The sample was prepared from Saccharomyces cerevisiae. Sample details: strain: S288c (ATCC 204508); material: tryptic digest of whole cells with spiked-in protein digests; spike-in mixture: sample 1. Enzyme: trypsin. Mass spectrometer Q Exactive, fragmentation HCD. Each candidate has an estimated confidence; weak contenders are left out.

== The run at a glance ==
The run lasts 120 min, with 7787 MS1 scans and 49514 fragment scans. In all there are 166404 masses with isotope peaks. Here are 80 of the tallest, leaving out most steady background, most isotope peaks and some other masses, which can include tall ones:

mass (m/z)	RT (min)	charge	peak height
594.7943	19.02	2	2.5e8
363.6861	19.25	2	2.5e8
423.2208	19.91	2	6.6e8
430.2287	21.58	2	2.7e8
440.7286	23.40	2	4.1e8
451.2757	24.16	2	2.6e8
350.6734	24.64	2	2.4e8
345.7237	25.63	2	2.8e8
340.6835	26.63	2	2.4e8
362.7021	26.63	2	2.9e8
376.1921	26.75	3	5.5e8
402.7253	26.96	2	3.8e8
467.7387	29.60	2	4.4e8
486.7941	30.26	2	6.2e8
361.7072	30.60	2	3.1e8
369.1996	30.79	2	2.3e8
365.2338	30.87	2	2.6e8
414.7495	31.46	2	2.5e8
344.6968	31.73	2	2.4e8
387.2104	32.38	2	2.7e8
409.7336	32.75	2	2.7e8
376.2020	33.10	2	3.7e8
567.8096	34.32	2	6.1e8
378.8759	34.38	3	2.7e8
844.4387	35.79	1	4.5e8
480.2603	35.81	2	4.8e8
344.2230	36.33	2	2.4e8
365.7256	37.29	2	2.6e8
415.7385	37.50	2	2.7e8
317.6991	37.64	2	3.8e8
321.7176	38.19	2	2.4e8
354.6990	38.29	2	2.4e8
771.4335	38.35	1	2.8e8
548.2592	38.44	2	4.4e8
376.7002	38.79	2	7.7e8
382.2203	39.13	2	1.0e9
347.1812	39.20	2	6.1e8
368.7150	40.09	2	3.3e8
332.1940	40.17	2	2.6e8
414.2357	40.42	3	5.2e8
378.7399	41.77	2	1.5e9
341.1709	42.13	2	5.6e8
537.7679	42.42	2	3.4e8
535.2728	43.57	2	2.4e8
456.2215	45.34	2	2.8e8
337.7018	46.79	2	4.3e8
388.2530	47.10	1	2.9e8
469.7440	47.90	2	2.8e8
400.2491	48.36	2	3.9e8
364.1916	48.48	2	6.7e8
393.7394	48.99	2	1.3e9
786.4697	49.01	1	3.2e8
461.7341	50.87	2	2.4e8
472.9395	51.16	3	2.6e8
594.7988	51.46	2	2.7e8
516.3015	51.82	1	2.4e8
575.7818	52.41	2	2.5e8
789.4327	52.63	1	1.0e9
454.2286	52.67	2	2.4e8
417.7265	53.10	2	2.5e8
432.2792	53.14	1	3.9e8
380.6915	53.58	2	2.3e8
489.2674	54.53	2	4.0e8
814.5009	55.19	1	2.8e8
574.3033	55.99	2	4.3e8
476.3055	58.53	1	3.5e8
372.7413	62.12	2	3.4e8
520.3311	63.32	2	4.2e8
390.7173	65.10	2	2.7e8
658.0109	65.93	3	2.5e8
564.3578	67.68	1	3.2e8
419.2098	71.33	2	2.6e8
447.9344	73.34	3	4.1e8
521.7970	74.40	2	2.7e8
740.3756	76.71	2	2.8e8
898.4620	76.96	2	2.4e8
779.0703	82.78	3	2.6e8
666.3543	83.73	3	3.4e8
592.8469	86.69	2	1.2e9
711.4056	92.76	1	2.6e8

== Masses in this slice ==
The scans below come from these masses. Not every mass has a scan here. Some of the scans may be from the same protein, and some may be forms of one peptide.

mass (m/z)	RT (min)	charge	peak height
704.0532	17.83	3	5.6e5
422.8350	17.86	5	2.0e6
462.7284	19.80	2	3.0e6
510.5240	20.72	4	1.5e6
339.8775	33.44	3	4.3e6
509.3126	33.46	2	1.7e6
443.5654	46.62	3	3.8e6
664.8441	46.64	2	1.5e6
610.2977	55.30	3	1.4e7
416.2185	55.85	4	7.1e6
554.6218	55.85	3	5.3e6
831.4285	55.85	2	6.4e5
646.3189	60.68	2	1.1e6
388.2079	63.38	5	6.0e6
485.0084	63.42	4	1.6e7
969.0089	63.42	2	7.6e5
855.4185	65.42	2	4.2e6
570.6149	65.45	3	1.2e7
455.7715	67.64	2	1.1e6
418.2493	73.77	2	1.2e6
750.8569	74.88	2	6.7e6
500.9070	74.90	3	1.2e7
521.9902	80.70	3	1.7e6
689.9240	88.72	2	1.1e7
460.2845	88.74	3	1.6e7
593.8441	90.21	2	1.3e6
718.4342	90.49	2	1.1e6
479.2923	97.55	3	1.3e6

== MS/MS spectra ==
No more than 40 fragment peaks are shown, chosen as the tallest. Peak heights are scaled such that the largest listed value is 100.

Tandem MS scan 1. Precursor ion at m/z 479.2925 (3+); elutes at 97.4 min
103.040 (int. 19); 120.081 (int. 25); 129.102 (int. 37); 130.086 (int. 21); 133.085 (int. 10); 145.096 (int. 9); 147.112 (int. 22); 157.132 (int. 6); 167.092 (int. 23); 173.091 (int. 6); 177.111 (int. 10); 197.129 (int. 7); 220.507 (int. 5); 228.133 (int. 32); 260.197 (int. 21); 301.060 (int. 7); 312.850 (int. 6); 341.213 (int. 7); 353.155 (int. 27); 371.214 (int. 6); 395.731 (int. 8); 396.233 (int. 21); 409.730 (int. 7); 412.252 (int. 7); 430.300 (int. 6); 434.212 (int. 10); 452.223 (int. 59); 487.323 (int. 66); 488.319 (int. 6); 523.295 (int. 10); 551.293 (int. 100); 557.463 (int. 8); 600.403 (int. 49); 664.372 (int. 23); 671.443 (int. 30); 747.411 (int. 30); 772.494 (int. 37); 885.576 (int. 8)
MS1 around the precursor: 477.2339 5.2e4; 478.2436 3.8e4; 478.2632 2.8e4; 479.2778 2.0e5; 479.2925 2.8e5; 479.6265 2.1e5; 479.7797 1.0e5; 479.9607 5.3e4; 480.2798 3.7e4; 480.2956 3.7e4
Assignments: y1 +K = 147.11 | y2 +L = 260.20 | y4 +GI = 430.30 | y5 +G = 487.32 | y6 +L = 600.40 | y7 +A = 671.44 | y8 +T = 772.49 | y9 +L = 885.58 | b3 +(cam)-HGT = 353.16 | b4 +V = 452.22 | b5 +V = 551.29 | b6 +L = 664.37 | y1-H2O = 129.10 | y1-NH3 = 130.09 | b4-H2O = 434.21 | b7-H2O = 747.41 | b8-H2O^2 = 409.73 | b11-H2O^2 = 523.30 | a1 = 167.09 | int. TA-CO = 145.10 | int. TA = 173.09 | int. LGG = 228.13
Candidates, best first: {"(cam)-HGTVVLTALGGILK": "tentative, 60%", "H(cam)GTVVLTALGGILK": "doubtful, 10%"}
The peaks do not settle the modification site.
Source protein: Myoglobin (MB, P68082, Equus caballus), a common contaminant, if the peptide is right

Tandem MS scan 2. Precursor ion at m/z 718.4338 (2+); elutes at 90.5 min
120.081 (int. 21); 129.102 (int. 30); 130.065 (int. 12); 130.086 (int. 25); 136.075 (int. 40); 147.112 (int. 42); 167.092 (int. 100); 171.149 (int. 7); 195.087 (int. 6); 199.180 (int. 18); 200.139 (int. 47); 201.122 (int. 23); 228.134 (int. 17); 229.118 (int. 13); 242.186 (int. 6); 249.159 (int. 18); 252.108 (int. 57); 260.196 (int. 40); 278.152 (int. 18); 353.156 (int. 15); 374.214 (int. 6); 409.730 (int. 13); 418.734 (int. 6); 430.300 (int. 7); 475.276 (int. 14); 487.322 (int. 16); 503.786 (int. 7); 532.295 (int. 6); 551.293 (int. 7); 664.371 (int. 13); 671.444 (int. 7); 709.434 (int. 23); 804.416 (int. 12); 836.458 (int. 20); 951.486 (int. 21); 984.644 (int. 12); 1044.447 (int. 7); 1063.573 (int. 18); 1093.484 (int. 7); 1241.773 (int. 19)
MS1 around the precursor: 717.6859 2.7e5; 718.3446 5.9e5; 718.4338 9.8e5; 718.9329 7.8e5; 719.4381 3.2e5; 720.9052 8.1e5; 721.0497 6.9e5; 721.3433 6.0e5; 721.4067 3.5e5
Assignments: y1 +K = 147.11 | y2 +L = 260.20 | y4 +GI = 430.30 | y5 +G = 487.32 | y7 +AL = 671.44 | y10 +VLT = 984.64 | y13 +GTV = 1241.77 | b2 +H(cam)G = 252.11 | b3 +T = 353.16 | b5 +VV = 551.29 | b6 +L = 664.37 | b8 +TA = 836.46 | b8^2 = 418.73 | b9^2 +L = 475.28 | b10^2 +G = 503.79 | b11^2 +G = 532.30 | y1-H2O = 129.10 | y1-NH3 = 130.09 | y2-H2O = 242.19 | b7-H2O^2 = 374.21 | b8-H2O^2 = 409.73 | a1 = 167.09 | parent-H2O^2 = 709.43 | int. TV = 201.12 | int. LGG = 228.13
Candidates, best first: {"H(cam)GTVVLTALGGILK": "leaning, 75%", "(cam)-HGTVVLTALGGILK": "doubtful, 15%"}
The peaks do not settle the modification site.
Source protein: Myoglobin (MB, P68082, Equus caballus), a common contaminant

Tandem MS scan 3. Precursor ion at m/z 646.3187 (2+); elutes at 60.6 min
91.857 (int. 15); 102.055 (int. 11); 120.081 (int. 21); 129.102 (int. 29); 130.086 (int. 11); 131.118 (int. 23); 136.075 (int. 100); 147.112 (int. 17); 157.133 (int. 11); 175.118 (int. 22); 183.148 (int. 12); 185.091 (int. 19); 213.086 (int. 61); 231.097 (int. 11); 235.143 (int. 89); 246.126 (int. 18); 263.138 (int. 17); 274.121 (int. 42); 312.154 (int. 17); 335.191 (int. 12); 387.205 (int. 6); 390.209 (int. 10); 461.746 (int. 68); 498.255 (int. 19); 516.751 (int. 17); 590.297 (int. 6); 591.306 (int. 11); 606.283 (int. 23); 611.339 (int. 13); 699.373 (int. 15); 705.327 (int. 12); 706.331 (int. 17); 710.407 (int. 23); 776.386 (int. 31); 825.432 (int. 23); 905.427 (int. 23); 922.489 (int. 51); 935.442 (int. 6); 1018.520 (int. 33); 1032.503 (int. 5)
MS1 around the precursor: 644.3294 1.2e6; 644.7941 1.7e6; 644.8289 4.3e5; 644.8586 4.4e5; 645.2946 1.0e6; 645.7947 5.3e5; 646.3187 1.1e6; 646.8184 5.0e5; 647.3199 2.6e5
Assignments: y1 +R = 175.12 | y4 +GAS = 390.21 | y6 +SE = 606.28 | y8 +GL = 776.39 | y9 +E = 905.43 | y10 +L = 1018.52 | b2 +IC(cam) = 274.12 | b3 +L = 387.21 | a2 = 246.13 | imm(E) = 102.06
Candidates, best first: {"IC(cam)LEGLSEGASR": "confident, 99%"}
Source protein: Nucleolar pre-ribosomal-associated protein 2 (URB2, P47108)

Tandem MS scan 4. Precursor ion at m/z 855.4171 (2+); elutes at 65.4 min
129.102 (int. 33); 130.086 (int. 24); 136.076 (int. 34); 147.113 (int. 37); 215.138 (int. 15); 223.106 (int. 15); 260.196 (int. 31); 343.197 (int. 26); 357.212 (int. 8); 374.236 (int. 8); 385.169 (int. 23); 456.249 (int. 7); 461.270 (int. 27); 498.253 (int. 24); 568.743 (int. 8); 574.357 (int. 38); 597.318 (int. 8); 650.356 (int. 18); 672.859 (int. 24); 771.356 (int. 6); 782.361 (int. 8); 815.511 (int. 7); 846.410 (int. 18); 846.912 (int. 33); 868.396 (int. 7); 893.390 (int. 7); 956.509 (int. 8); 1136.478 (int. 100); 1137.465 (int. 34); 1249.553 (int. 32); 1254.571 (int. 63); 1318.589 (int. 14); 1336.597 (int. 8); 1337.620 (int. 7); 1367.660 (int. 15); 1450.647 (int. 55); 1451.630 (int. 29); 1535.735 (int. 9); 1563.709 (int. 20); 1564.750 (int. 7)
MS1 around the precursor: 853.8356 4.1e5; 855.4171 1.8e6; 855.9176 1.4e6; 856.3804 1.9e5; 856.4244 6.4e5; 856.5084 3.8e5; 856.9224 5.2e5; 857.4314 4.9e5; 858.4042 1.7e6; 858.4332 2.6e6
Assignments: y1 +K = 147.11 | y2 +L = 260.20 | y3 +N = 374.24 | y4 +S = 461.27 | y5 +I = 574.36 | y11^2 = 672.86 | b7 = 893.39 | b9 +QD = 1136.48 | b9^2 = 568.74 | b10 +I = 1249.55 | b11 +S = 1336.60 | b12 +N = 1450.65 | b13 +L = 1563.71 | b13^2 = 782.36 | y1-H2O = 129.10 | y1-NH3 = 130.09 | y3-NH3 = 357.21 | y8-NH3 = 956.51 | b11-H2O = 1318.59 | a2 = 223.11 | a13 = 1535.74 | parent-H2O^2 = 846.41 | parent-NH3^2 = 846.91 | imm(Y) = 136.08
Candidates, best first: {"YSDEELRQDISNLK": "confident, 99%"}
Source protein: V-type proton ATPase subunit H (VMA13, P41807)

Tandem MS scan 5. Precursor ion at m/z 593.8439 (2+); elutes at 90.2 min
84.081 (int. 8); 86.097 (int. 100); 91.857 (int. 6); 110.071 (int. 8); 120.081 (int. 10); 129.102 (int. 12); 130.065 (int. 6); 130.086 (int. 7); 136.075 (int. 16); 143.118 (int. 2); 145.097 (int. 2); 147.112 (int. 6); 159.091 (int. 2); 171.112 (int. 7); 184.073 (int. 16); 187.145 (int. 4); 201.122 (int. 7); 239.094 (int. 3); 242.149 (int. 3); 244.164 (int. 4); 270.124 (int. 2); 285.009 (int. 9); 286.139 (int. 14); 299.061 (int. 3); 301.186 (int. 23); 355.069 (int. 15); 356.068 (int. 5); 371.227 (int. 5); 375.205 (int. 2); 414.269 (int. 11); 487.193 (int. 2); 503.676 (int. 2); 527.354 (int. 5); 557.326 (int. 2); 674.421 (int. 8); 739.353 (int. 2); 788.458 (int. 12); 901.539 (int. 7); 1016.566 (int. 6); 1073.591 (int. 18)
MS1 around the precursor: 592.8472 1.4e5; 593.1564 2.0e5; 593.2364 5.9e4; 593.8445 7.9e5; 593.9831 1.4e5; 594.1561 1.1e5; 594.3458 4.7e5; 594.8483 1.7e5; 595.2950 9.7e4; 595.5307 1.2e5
Assignments: y1 +K = 147.11 | y2 +P = 244.16 | y3 +G = 301.19 | y4 +I = 414.27 | y5 +L = 527.35 | y6 +F = 674.42 | y7 +N = 788.46 | y8 +L = 901.54 | y9 +D = 1016.57 | y10 +G = 1073.59 | b2 +IG = 171.11 | b3 +D = 286.14 | y1-H2O = 129.10 | y1-NH3 = 130.09 | a2 = 143.12 | imm(K-NH3) = 84.08 | imm(L/I) = 86.10 | imm(F) = 120.08
Candidates, best first: {"IGDLNFLIGPK": "confident, 99%"}
Source protein: General transcription and DNA repair factor IIH helicase/translocase subunit XPB/SSL2 (SSL2, Q00578)

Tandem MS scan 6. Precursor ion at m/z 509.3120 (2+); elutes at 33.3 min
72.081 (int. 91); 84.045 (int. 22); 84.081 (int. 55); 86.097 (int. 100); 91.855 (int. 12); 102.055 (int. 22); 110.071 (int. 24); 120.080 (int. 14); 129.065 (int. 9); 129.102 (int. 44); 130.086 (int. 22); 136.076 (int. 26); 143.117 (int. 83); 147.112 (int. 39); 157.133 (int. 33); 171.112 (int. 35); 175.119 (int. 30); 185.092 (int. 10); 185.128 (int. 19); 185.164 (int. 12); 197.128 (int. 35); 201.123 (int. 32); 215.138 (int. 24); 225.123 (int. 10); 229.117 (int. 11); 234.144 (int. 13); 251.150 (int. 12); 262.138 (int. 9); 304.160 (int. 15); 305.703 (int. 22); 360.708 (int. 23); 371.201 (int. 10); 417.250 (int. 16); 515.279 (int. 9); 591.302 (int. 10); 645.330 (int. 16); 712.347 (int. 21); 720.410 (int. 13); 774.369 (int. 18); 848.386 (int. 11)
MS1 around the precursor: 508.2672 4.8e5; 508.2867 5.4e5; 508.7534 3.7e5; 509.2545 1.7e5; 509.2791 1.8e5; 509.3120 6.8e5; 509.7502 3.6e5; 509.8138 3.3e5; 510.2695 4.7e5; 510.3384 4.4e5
Assignments: y1 +K = 147.11 | y2 +S = 234.14 | y3 +H = 371.20 | y6 +HVL = 720.41 | y6^2 = 360.71 | y7^2 +I = 417.25 | b2 +AI = 185.13 | y1-H2O = 129.10 | y1-NH3 = 130.09 | a2 = 157.13 | imm(V) = 72.08 | imm(K-NH3) = 84.08 | imm(L/I) = 86.10 | imm(H) = 110.07
Candidates, best first: {"AIIHVLHSK": "confident, 99%"}
Source protein: Myoglobin (MB, P68082, Equus caballus), a common contaminant

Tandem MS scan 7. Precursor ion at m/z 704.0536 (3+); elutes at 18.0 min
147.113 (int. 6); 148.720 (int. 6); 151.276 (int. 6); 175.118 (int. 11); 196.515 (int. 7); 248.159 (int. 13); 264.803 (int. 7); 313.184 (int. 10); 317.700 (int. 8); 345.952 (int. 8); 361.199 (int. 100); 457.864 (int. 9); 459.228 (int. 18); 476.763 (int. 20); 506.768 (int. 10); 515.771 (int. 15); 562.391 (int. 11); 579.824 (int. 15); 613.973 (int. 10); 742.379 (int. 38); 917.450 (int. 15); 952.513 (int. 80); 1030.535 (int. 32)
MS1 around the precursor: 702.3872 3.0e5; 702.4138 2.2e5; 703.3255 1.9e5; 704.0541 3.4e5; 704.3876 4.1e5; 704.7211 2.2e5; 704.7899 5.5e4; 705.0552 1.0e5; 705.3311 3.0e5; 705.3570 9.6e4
Assignments: y1 +K = 147.11 | y2 +T = 248.16 | y7 = 742.38 | y9 +PL = 952.51 | y9^2 = 476.76 | b8 = 917.45 | b8^2 = 459.23 | b9 +L = 1030.54 | b9^2 = 515.77 | b10^2 +K = 579.82 | b9-H2O^2 = 506.77 | int. LAQ = 313.18
Candidates, best first: {"KKGHHEAELKPLAQSHATK": "fairly confident, 90%"}
Source protein: Myoglobin (MB, P68082, Equus caballus), a common contaminant

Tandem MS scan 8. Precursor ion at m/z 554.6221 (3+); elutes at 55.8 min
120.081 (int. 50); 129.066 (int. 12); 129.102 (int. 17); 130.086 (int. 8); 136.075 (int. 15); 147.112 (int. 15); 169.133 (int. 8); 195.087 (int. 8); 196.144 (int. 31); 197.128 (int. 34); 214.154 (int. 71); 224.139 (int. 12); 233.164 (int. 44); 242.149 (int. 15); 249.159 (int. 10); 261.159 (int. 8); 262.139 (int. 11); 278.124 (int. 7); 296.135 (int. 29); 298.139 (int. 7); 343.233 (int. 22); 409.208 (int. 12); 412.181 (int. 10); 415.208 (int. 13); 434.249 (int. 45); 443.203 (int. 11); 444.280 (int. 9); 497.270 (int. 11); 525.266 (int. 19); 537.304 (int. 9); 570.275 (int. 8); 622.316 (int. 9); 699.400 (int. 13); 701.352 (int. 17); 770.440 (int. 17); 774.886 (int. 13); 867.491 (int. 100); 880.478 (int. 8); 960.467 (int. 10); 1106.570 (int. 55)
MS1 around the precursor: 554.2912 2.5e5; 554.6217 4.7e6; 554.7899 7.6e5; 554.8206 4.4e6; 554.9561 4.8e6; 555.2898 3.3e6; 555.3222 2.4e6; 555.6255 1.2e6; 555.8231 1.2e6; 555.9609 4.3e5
Assignments: y1 +K = 147.11 | y2 +D = 262.14 | y3 +F = 409.21 | y4 +K = 537.30 | y7 +TLE = 880.48 | y9 +PE = 1106.57 | y10^2 +H = 622.32 | y12^2 +TG = 701.35 | y13^2 +F = 774.89 | b2 +LF = 261.16 | y1-H2O = 129.10 | y1-NH3 = 130.09 | a2 = 233.16 | int. TGH-H2O = 278.12 | int. TGH = 296.14 | int. FTGH = 443.20 | int. PETLE = 570.28 | imm(F) = 120.08
Candidates, best first: {"LFTGHPETLEKFDK": "confident, 99%"}
Source protein: Myoglobin (MB, P68082, Equus caballus), a common contaminant

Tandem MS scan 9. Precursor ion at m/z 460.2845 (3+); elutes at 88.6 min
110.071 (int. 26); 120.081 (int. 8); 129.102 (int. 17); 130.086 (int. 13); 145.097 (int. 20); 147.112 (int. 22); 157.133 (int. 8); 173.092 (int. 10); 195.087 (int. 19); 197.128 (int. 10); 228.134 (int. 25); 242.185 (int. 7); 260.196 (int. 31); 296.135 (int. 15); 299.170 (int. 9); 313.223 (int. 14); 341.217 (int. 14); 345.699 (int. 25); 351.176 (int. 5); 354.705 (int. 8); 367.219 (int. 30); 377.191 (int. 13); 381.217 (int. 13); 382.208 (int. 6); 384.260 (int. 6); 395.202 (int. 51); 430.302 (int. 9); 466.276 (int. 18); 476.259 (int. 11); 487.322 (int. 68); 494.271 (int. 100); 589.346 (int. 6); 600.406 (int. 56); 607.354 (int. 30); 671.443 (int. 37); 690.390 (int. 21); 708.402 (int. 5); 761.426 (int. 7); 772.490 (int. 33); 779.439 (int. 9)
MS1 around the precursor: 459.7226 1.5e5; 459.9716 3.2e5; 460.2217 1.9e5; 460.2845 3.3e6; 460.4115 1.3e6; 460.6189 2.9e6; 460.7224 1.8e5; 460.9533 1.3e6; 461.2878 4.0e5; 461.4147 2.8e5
Assignments: y1 +K = 147.11 | y2 +L = 260.20 | y4 +GI = 430.30 | y5 +G = 487.32 | y6 +L = 600.41 | y7 +A = 671.44 | y8 +T = 772.49 | b2 +HG = 195.09 | b3 +T = 296.14 | b4 +V = 395.20 | b5 +V = 494.27 | b6 +L = 607.35 | b7 +T = 708.40 | b7^2 = 354.71 | b8 +A = 779.44 | y1-H2O = 129.10 | y1-NH3 = 130.09 | y2-H2O = 242.19 | b4-H2O = 377.19 | b5-H2O = 476.26 | b6-H2O = 589.35 | b7-H2O = 690.39 | b7-H2O^2 = 345.70 | b8-H2O = 761.43 | b8-H2O^2 = 381.22 | a5 = 466.28 | int. TA-CO = 145.10 | int. TA = 173.09 | int. LGG = 228.13 | int. ALGG = 299.17 | int. LGGI = 341.22 | imm(H) = 110.07
Candidates, best first: {"HGTVVLTALGGILK": "confident, 99%"}
Source protein: Myoglobin (MB, P68082, Equus caballus), a common contaminant

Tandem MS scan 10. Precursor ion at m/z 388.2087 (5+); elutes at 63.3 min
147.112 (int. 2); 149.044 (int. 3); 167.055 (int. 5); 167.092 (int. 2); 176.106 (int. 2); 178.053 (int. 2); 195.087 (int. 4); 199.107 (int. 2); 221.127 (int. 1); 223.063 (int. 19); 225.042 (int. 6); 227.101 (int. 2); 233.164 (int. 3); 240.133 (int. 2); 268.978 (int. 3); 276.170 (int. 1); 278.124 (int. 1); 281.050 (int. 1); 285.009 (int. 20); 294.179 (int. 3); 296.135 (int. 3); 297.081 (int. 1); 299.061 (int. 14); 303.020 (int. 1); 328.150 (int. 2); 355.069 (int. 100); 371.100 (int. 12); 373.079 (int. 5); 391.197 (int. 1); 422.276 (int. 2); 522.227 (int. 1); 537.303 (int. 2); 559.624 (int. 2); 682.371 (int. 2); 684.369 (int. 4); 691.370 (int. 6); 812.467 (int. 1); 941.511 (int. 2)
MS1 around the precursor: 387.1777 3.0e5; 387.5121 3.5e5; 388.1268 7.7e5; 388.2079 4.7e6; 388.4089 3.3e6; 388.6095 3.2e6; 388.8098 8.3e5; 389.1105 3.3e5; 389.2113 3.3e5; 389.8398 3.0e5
Relative to scan 8, this peptide measures about 275.16 Da heavier. Shared peaks include that scan's y1. Moved by the same mass: scan 8's y2 to 537.30 (y4 here), y3 to 684.37 (y5 here), y4 to 812.47 (y6 here).
Assignments: y1 +K = 147.11 | y2 +F = 294.18 | y3 +K = 422.28 | y4 +D = 537.30 | y5 +F = 684.37 | y6 +K = 812.47 | y7 +E = 941.51 | y11^2 = 691.37 | y14^3 +TGH = 559.62 | y2-H2O = 276.17 | y11-H2O^2 = 682.37 | a2 = 233.16
Candidates, best first: {"LFTGHPETLEKFDKFK": "fairly confident, 90%"}
Source protein: Myoglobin (MB, P68082, Equus caballus), a common contaminant

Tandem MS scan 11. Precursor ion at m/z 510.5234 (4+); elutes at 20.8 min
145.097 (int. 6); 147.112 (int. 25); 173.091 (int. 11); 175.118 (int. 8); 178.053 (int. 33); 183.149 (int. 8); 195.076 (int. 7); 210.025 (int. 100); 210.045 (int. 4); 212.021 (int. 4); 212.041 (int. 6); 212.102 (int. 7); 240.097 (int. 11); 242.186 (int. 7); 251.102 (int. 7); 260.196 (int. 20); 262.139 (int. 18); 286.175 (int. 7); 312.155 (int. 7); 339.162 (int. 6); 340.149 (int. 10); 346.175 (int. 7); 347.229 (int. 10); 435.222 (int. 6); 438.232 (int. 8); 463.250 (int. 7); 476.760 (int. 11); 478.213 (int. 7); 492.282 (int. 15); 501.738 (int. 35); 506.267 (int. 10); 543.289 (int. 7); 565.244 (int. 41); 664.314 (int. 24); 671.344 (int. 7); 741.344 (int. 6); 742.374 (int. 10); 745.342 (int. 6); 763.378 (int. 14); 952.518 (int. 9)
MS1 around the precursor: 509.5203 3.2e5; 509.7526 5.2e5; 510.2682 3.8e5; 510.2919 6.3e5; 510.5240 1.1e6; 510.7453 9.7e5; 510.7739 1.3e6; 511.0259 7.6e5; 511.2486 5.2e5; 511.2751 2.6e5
Assignments: y1 +K = 147.11 | y5 = 543.29 | y6 +Q = 671.34 | y7 +A = 742.37 | y9 +PL = 952.52 | y9^2 = 476.76 | b4^3 = 173.09 | parent-NH3^4 = 506.27
Candidates, best first: {"(cam)-KGHHEAELKPLAQSHATK": "doubtful, 15%", "KGHH(cam)EAELKPLAQSHATK": "doubtful, 5%", "KGH(cam)HEAELKPLAQSHATK": "doubtful, 5%"}
The peaks do not settle the modification site.
Source protein: Myoglobin (MB, P68082, Equus caballus), a common contaminant, if the peptide is right

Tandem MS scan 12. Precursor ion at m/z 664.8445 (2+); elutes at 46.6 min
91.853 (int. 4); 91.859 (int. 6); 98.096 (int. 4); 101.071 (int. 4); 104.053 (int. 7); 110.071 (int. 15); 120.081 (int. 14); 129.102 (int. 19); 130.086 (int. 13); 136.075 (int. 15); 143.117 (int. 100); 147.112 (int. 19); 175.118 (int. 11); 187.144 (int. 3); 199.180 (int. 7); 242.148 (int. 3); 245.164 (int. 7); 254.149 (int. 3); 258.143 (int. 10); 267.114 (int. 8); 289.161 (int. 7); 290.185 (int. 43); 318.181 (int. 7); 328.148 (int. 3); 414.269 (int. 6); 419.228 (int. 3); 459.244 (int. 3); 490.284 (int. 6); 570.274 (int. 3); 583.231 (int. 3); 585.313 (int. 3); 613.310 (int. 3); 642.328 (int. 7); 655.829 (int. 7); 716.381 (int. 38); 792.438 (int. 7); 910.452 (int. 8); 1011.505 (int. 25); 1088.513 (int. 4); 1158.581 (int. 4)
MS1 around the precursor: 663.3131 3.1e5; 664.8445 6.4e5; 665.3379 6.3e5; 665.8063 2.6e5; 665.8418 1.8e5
Assignments: y1 +K = 147.11 | y4 +TLE = 490.28 | y6 +PE = 716.38 | y8 +GH = 910.45 | y9 +T = 1011.51 | y10 +F = 1158.58 | b2 +(cam)-LF = 318.18 | b3 +T = 419.23 | b5 +GH = 613.31 | y1-H2O = 129.10 | y1-NH3 = 130.09 | y2-H2O = 258.14 | a1 = 143.12 | a2 = 290.19 | a5 = 585.31 | parent-H2O^2 = 655.83 | int. PET = 328.15 | int. PETLE = 570.27 | imm(H) = 110.07 | imm(F) = 120.08
Candidates, best first: {"(cam)-LFTGHPETLEK": "fairly confident, 90%"}
Source protein: Myoglobin (MB, P68082, Equus caballus), a common contaminant

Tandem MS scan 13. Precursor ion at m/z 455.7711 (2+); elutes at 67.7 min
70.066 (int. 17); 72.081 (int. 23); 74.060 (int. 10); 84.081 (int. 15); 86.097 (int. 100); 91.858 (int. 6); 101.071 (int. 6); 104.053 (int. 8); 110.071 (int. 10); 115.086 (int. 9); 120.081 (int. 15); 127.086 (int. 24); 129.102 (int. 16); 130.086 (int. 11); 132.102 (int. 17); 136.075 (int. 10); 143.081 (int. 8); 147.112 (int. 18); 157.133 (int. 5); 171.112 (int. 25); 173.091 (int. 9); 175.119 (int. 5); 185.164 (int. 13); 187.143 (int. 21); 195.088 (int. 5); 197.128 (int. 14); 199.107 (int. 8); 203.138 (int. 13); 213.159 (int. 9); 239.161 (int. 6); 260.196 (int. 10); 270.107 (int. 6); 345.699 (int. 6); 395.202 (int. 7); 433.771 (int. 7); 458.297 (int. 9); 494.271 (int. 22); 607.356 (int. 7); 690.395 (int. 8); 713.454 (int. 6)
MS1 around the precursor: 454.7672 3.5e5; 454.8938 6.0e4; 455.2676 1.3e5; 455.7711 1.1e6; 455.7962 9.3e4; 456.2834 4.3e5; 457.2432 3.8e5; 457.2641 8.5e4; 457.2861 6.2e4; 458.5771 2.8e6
Compared with scan 9, this peptide measures about 468.30 Da lighter. Shared peaks include that scan's b2, b4, b5 and b6. Moved by the same mass: scan 9's y6 to 132.10 (y1 here), y7 to 203.14 (y2 here).
Assignments: y1 +L = 132.10 | y2 +A = 203.14 | b2 +HG = 195.09 | b4 +TV = 395.20 | b5 +V = 494.27 | b6 +L = 607.36 | b7-H2O = 690.40 | b7-H2O^2 = 345.70 | int. TA = 173.09 | int. VL-CO = 185.16 | int. VL = 213.16 | imm(V) = 72.08 | imm(T) = 74.06 | imm(L/I) = 86.10 | imm(H) = 110.07
Candidates, best first: {"HGTVVLTAL": "confident, 99%"}
Source protein: Myoglobin (MB, P68082, Equus caballus), a common contaminant

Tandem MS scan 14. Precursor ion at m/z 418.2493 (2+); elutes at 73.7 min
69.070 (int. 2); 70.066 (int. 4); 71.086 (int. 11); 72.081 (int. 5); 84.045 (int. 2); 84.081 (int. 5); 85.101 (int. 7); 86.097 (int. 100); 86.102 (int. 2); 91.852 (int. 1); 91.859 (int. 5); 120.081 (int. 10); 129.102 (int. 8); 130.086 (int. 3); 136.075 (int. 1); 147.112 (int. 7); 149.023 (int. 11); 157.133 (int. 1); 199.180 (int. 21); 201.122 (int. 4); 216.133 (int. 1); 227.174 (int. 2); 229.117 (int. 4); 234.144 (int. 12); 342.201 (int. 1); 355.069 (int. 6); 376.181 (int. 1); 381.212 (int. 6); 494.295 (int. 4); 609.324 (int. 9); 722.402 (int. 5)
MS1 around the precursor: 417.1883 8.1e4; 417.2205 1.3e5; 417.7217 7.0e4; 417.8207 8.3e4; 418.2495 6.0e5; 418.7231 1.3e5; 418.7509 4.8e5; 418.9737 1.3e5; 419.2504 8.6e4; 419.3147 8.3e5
Assignments: y1 +K = 147.11 | y2 +S = 234.14 | y3 +F = 381.21 | y4 +I = 494.30 | y5 +D = 609.32 | y6 +L = 722.40 | b2 +IL = 227.17 | b3 +D = 342.20 | y1-H2O = 129.10 | y1-NH3 = 130.09 | y2-H2O = 216.13 | a2 = 199.18 | int. LD-CO = 201.12 | int. LD = 229.12 | imm(K-NH3) = 84.08 | imm(L/I) = 86.10 | imm(F) = 120.08
Candidates, best first: {"ILDIFSK": "confident, 99%"}
Source protein: Nucleolar pre-ribosomal-associated protein 2 (URB2, P47108)

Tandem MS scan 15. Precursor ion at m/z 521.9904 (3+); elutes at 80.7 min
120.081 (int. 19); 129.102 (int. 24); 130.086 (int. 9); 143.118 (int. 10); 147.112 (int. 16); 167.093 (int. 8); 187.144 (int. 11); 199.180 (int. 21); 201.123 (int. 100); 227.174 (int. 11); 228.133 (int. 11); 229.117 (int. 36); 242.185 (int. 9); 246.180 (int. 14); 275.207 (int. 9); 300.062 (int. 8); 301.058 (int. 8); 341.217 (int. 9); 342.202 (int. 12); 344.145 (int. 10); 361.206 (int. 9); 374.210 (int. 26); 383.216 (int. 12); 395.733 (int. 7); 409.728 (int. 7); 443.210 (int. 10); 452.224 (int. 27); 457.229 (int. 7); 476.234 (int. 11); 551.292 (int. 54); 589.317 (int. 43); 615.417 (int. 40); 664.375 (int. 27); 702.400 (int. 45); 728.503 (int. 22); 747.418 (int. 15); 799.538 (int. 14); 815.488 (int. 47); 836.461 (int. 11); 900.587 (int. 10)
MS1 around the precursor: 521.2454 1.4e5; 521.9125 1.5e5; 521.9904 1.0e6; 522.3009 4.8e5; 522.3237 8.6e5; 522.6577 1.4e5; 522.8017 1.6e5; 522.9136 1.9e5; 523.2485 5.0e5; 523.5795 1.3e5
Assignments: y1 +K = 147.11 | y2 +K = 275.21 | y6 = 615.42 | y7 +L = 728.50 | y8 +A = 799.54 | y9 +T = 900.59 | b4 = 452.22 | b5 +V = 551.29 | b6 +L = 664.38 | b7^2 +T = 383.22 | b8 +A = 836.46 | y1-H2O = 129.10 | y1-NH3 = 130.09 | b7-H2O = 747.42 | b7-H2O^2 = 374.21 | b8-H2O^2 = 409.73 | a1 = 167.09 | int. LGG = 228.13 | int. LGGI = 341.22
Candidates, best first: {"H(cam)GTVVLTALGGILKK": "doubtful, 35%", "(cam)-HGTVVLTALGGILKK": "doubtful, 20%"}
The peaks do not settle the modification site.
Source protein: Myoglobin (MB, P68082, Equus caballus), a common contaminant, if the peptide is right

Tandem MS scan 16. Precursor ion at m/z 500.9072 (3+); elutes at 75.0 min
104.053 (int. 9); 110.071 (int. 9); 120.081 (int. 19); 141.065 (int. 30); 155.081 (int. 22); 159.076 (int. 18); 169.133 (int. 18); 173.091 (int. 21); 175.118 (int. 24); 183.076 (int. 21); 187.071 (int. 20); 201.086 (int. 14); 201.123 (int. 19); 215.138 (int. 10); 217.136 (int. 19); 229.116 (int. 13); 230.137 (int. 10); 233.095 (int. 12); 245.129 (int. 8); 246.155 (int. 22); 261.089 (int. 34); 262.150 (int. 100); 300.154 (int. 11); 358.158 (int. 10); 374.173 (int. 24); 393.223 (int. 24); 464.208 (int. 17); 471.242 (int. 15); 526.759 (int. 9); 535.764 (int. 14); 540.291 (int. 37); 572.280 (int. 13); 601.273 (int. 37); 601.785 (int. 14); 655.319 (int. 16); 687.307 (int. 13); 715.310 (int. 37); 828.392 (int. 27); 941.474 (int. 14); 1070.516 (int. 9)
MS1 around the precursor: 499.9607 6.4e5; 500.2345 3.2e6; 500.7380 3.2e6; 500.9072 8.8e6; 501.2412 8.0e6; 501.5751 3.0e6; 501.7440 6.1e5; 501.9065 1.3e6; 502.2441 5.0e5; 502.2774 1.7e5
Assignments: y1 +R = 175.12 | y2 +S = 262.15 | y4 +SD = 464.21 | y6 +NH = 715.31 | y6^2 = 358.16 | y7 +L = 828.39 | y8 +L = 941.47 | y8^2 = 471.24 | y9 +E = 1070.52 | y9^2 = 535.76 | b2 +AD = 187.07 | b3 +I = 300.15 | y9-H2O^2 = 526.76 | a2 = 159.08 | int. DI-CO = 201.12 | int. IM-CO = 217.14 | int. DI = 229.12 | int. ME-CO = 233.10 | int. IM = 245.13 | int. ME = 261.09 | int. IME = 374.17 | imm(M) = 104.05 | imm(H) = 110.07
Candidates, best first: {"ADIMELLNHSDSR": "confident, 99%"}
Source protein: V-type proton ATPase subunit H (VMA13, P41807)

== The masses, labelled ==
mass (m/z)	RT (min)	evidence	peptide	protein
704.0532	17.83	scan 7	KKGHHEAELKPLAQSHATK	MB of Equus caballus, a contaminant
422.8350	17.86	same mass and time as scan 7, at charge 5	KKGHHEAELKPLAQSHATK	MB of Equus caballus, a contaminant
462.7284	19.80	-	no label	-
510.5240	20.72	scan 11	(cam)-KGHHEAELKPLAQSHATK (only a guess)	MB of Equus caballus, a contaminant, if the peptide is right
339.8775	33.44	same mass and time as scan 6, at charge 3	AIIHVLHSK	MB of Equus caballus, a contaminant
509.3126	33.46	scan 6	AIIHVLHSK	MB of Equus caballus, a contaminant
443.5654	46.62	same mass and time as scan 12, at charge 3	(cam)-LFTGHPETLEK	MB of Equus caballus, a contaminant
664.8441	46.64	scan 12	(cam)-LFTGHPETLEK	MB of Equus caballus, a contaminant
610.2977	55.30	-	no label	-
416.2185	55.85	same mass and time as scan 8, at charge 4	LFTGHPETLEKFDK	MB of Equus caballus, a contaminant
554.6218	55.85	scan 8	LFTGHPETLEKFDK	MB of Equus caballus, a contaminant
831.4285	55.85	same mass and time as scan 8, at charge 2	LFTGHPETLEKFDK	MB of Equus caballus, a contaminant
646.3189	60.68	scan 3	IC(cam)LEGLSEGASR	URB2
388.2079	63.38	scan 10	LFTGHPETLEKFDKFK	MB of Equus caballus, a contaminant
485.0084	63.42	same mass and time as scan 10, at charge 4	LFTGHPETLEKFDKFK	MB of Equus caballus, a contaminant
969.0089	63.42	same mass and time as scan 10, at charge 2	LFTGHPETLEKFDKFK	MB of Equus caballus, a contaminant
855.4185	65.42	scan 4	YSDEELRQDISNLK	VMA13
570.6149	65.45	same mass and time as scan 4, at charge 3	YSDEELRQDISNLK	VMA13
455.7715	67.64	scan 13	HGTVVLTAL	MB of Equus caballus, a contaminant
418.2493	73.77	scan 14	ILDIFSK	URB2
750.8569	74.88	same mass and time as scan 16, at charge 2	ADIMELLNHSDSR	VMA13
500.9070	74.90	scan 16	ADIMELLNHSDSR	VMA13
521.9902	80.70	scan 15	H(cam)GTVVLTALGGILKK (only a guess)	MB of Equus caballus, a contaminant, if the peptide is right
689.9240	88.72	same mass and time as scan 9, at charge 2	HGTVVLTALGGILK	MB of Equus caballus, a contaminant
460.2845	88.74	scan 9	HGTVVLTALGGILK	MB of Equus caballus, a contaminant
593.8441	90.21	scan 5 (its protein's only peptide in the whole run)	IGDLNFLIGPK	SSL2 (rests on one peptide)
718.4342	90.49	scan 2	H(cam)GTVVLTALGGILK (site uncertain)	MB of Equus caballus, a contaminant
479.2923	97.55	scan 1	(cam)-HGTVVLTALGGILK (uncertain)	MB of Equus caballus, a contaminant, if the peptide is right

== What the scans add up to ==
- Scans 2, 6, 7, 8, 9, 10, 12 and 13: 7 peptides of Myoglobin (MB, P68082, Equus caballus), a common contaminant. These scans cover residues 33-48, 65-97 and 111-119 of its 154 residues. Scans 1, 11 and 15 may belong here too.
- Scans 3 and 14: 2 peptides of Nucleolar pre-ribosomal-associated protein 2 (URB2, P47108). These scans cover residues 445-456 and 826-832 of its 1174 residues.
- Scans 4 and 16: 2 peptides of V-type proton ATPase subunit H (VMA13, P41807). These scans cover residues 330-343 and 448-460 of its 478 residues.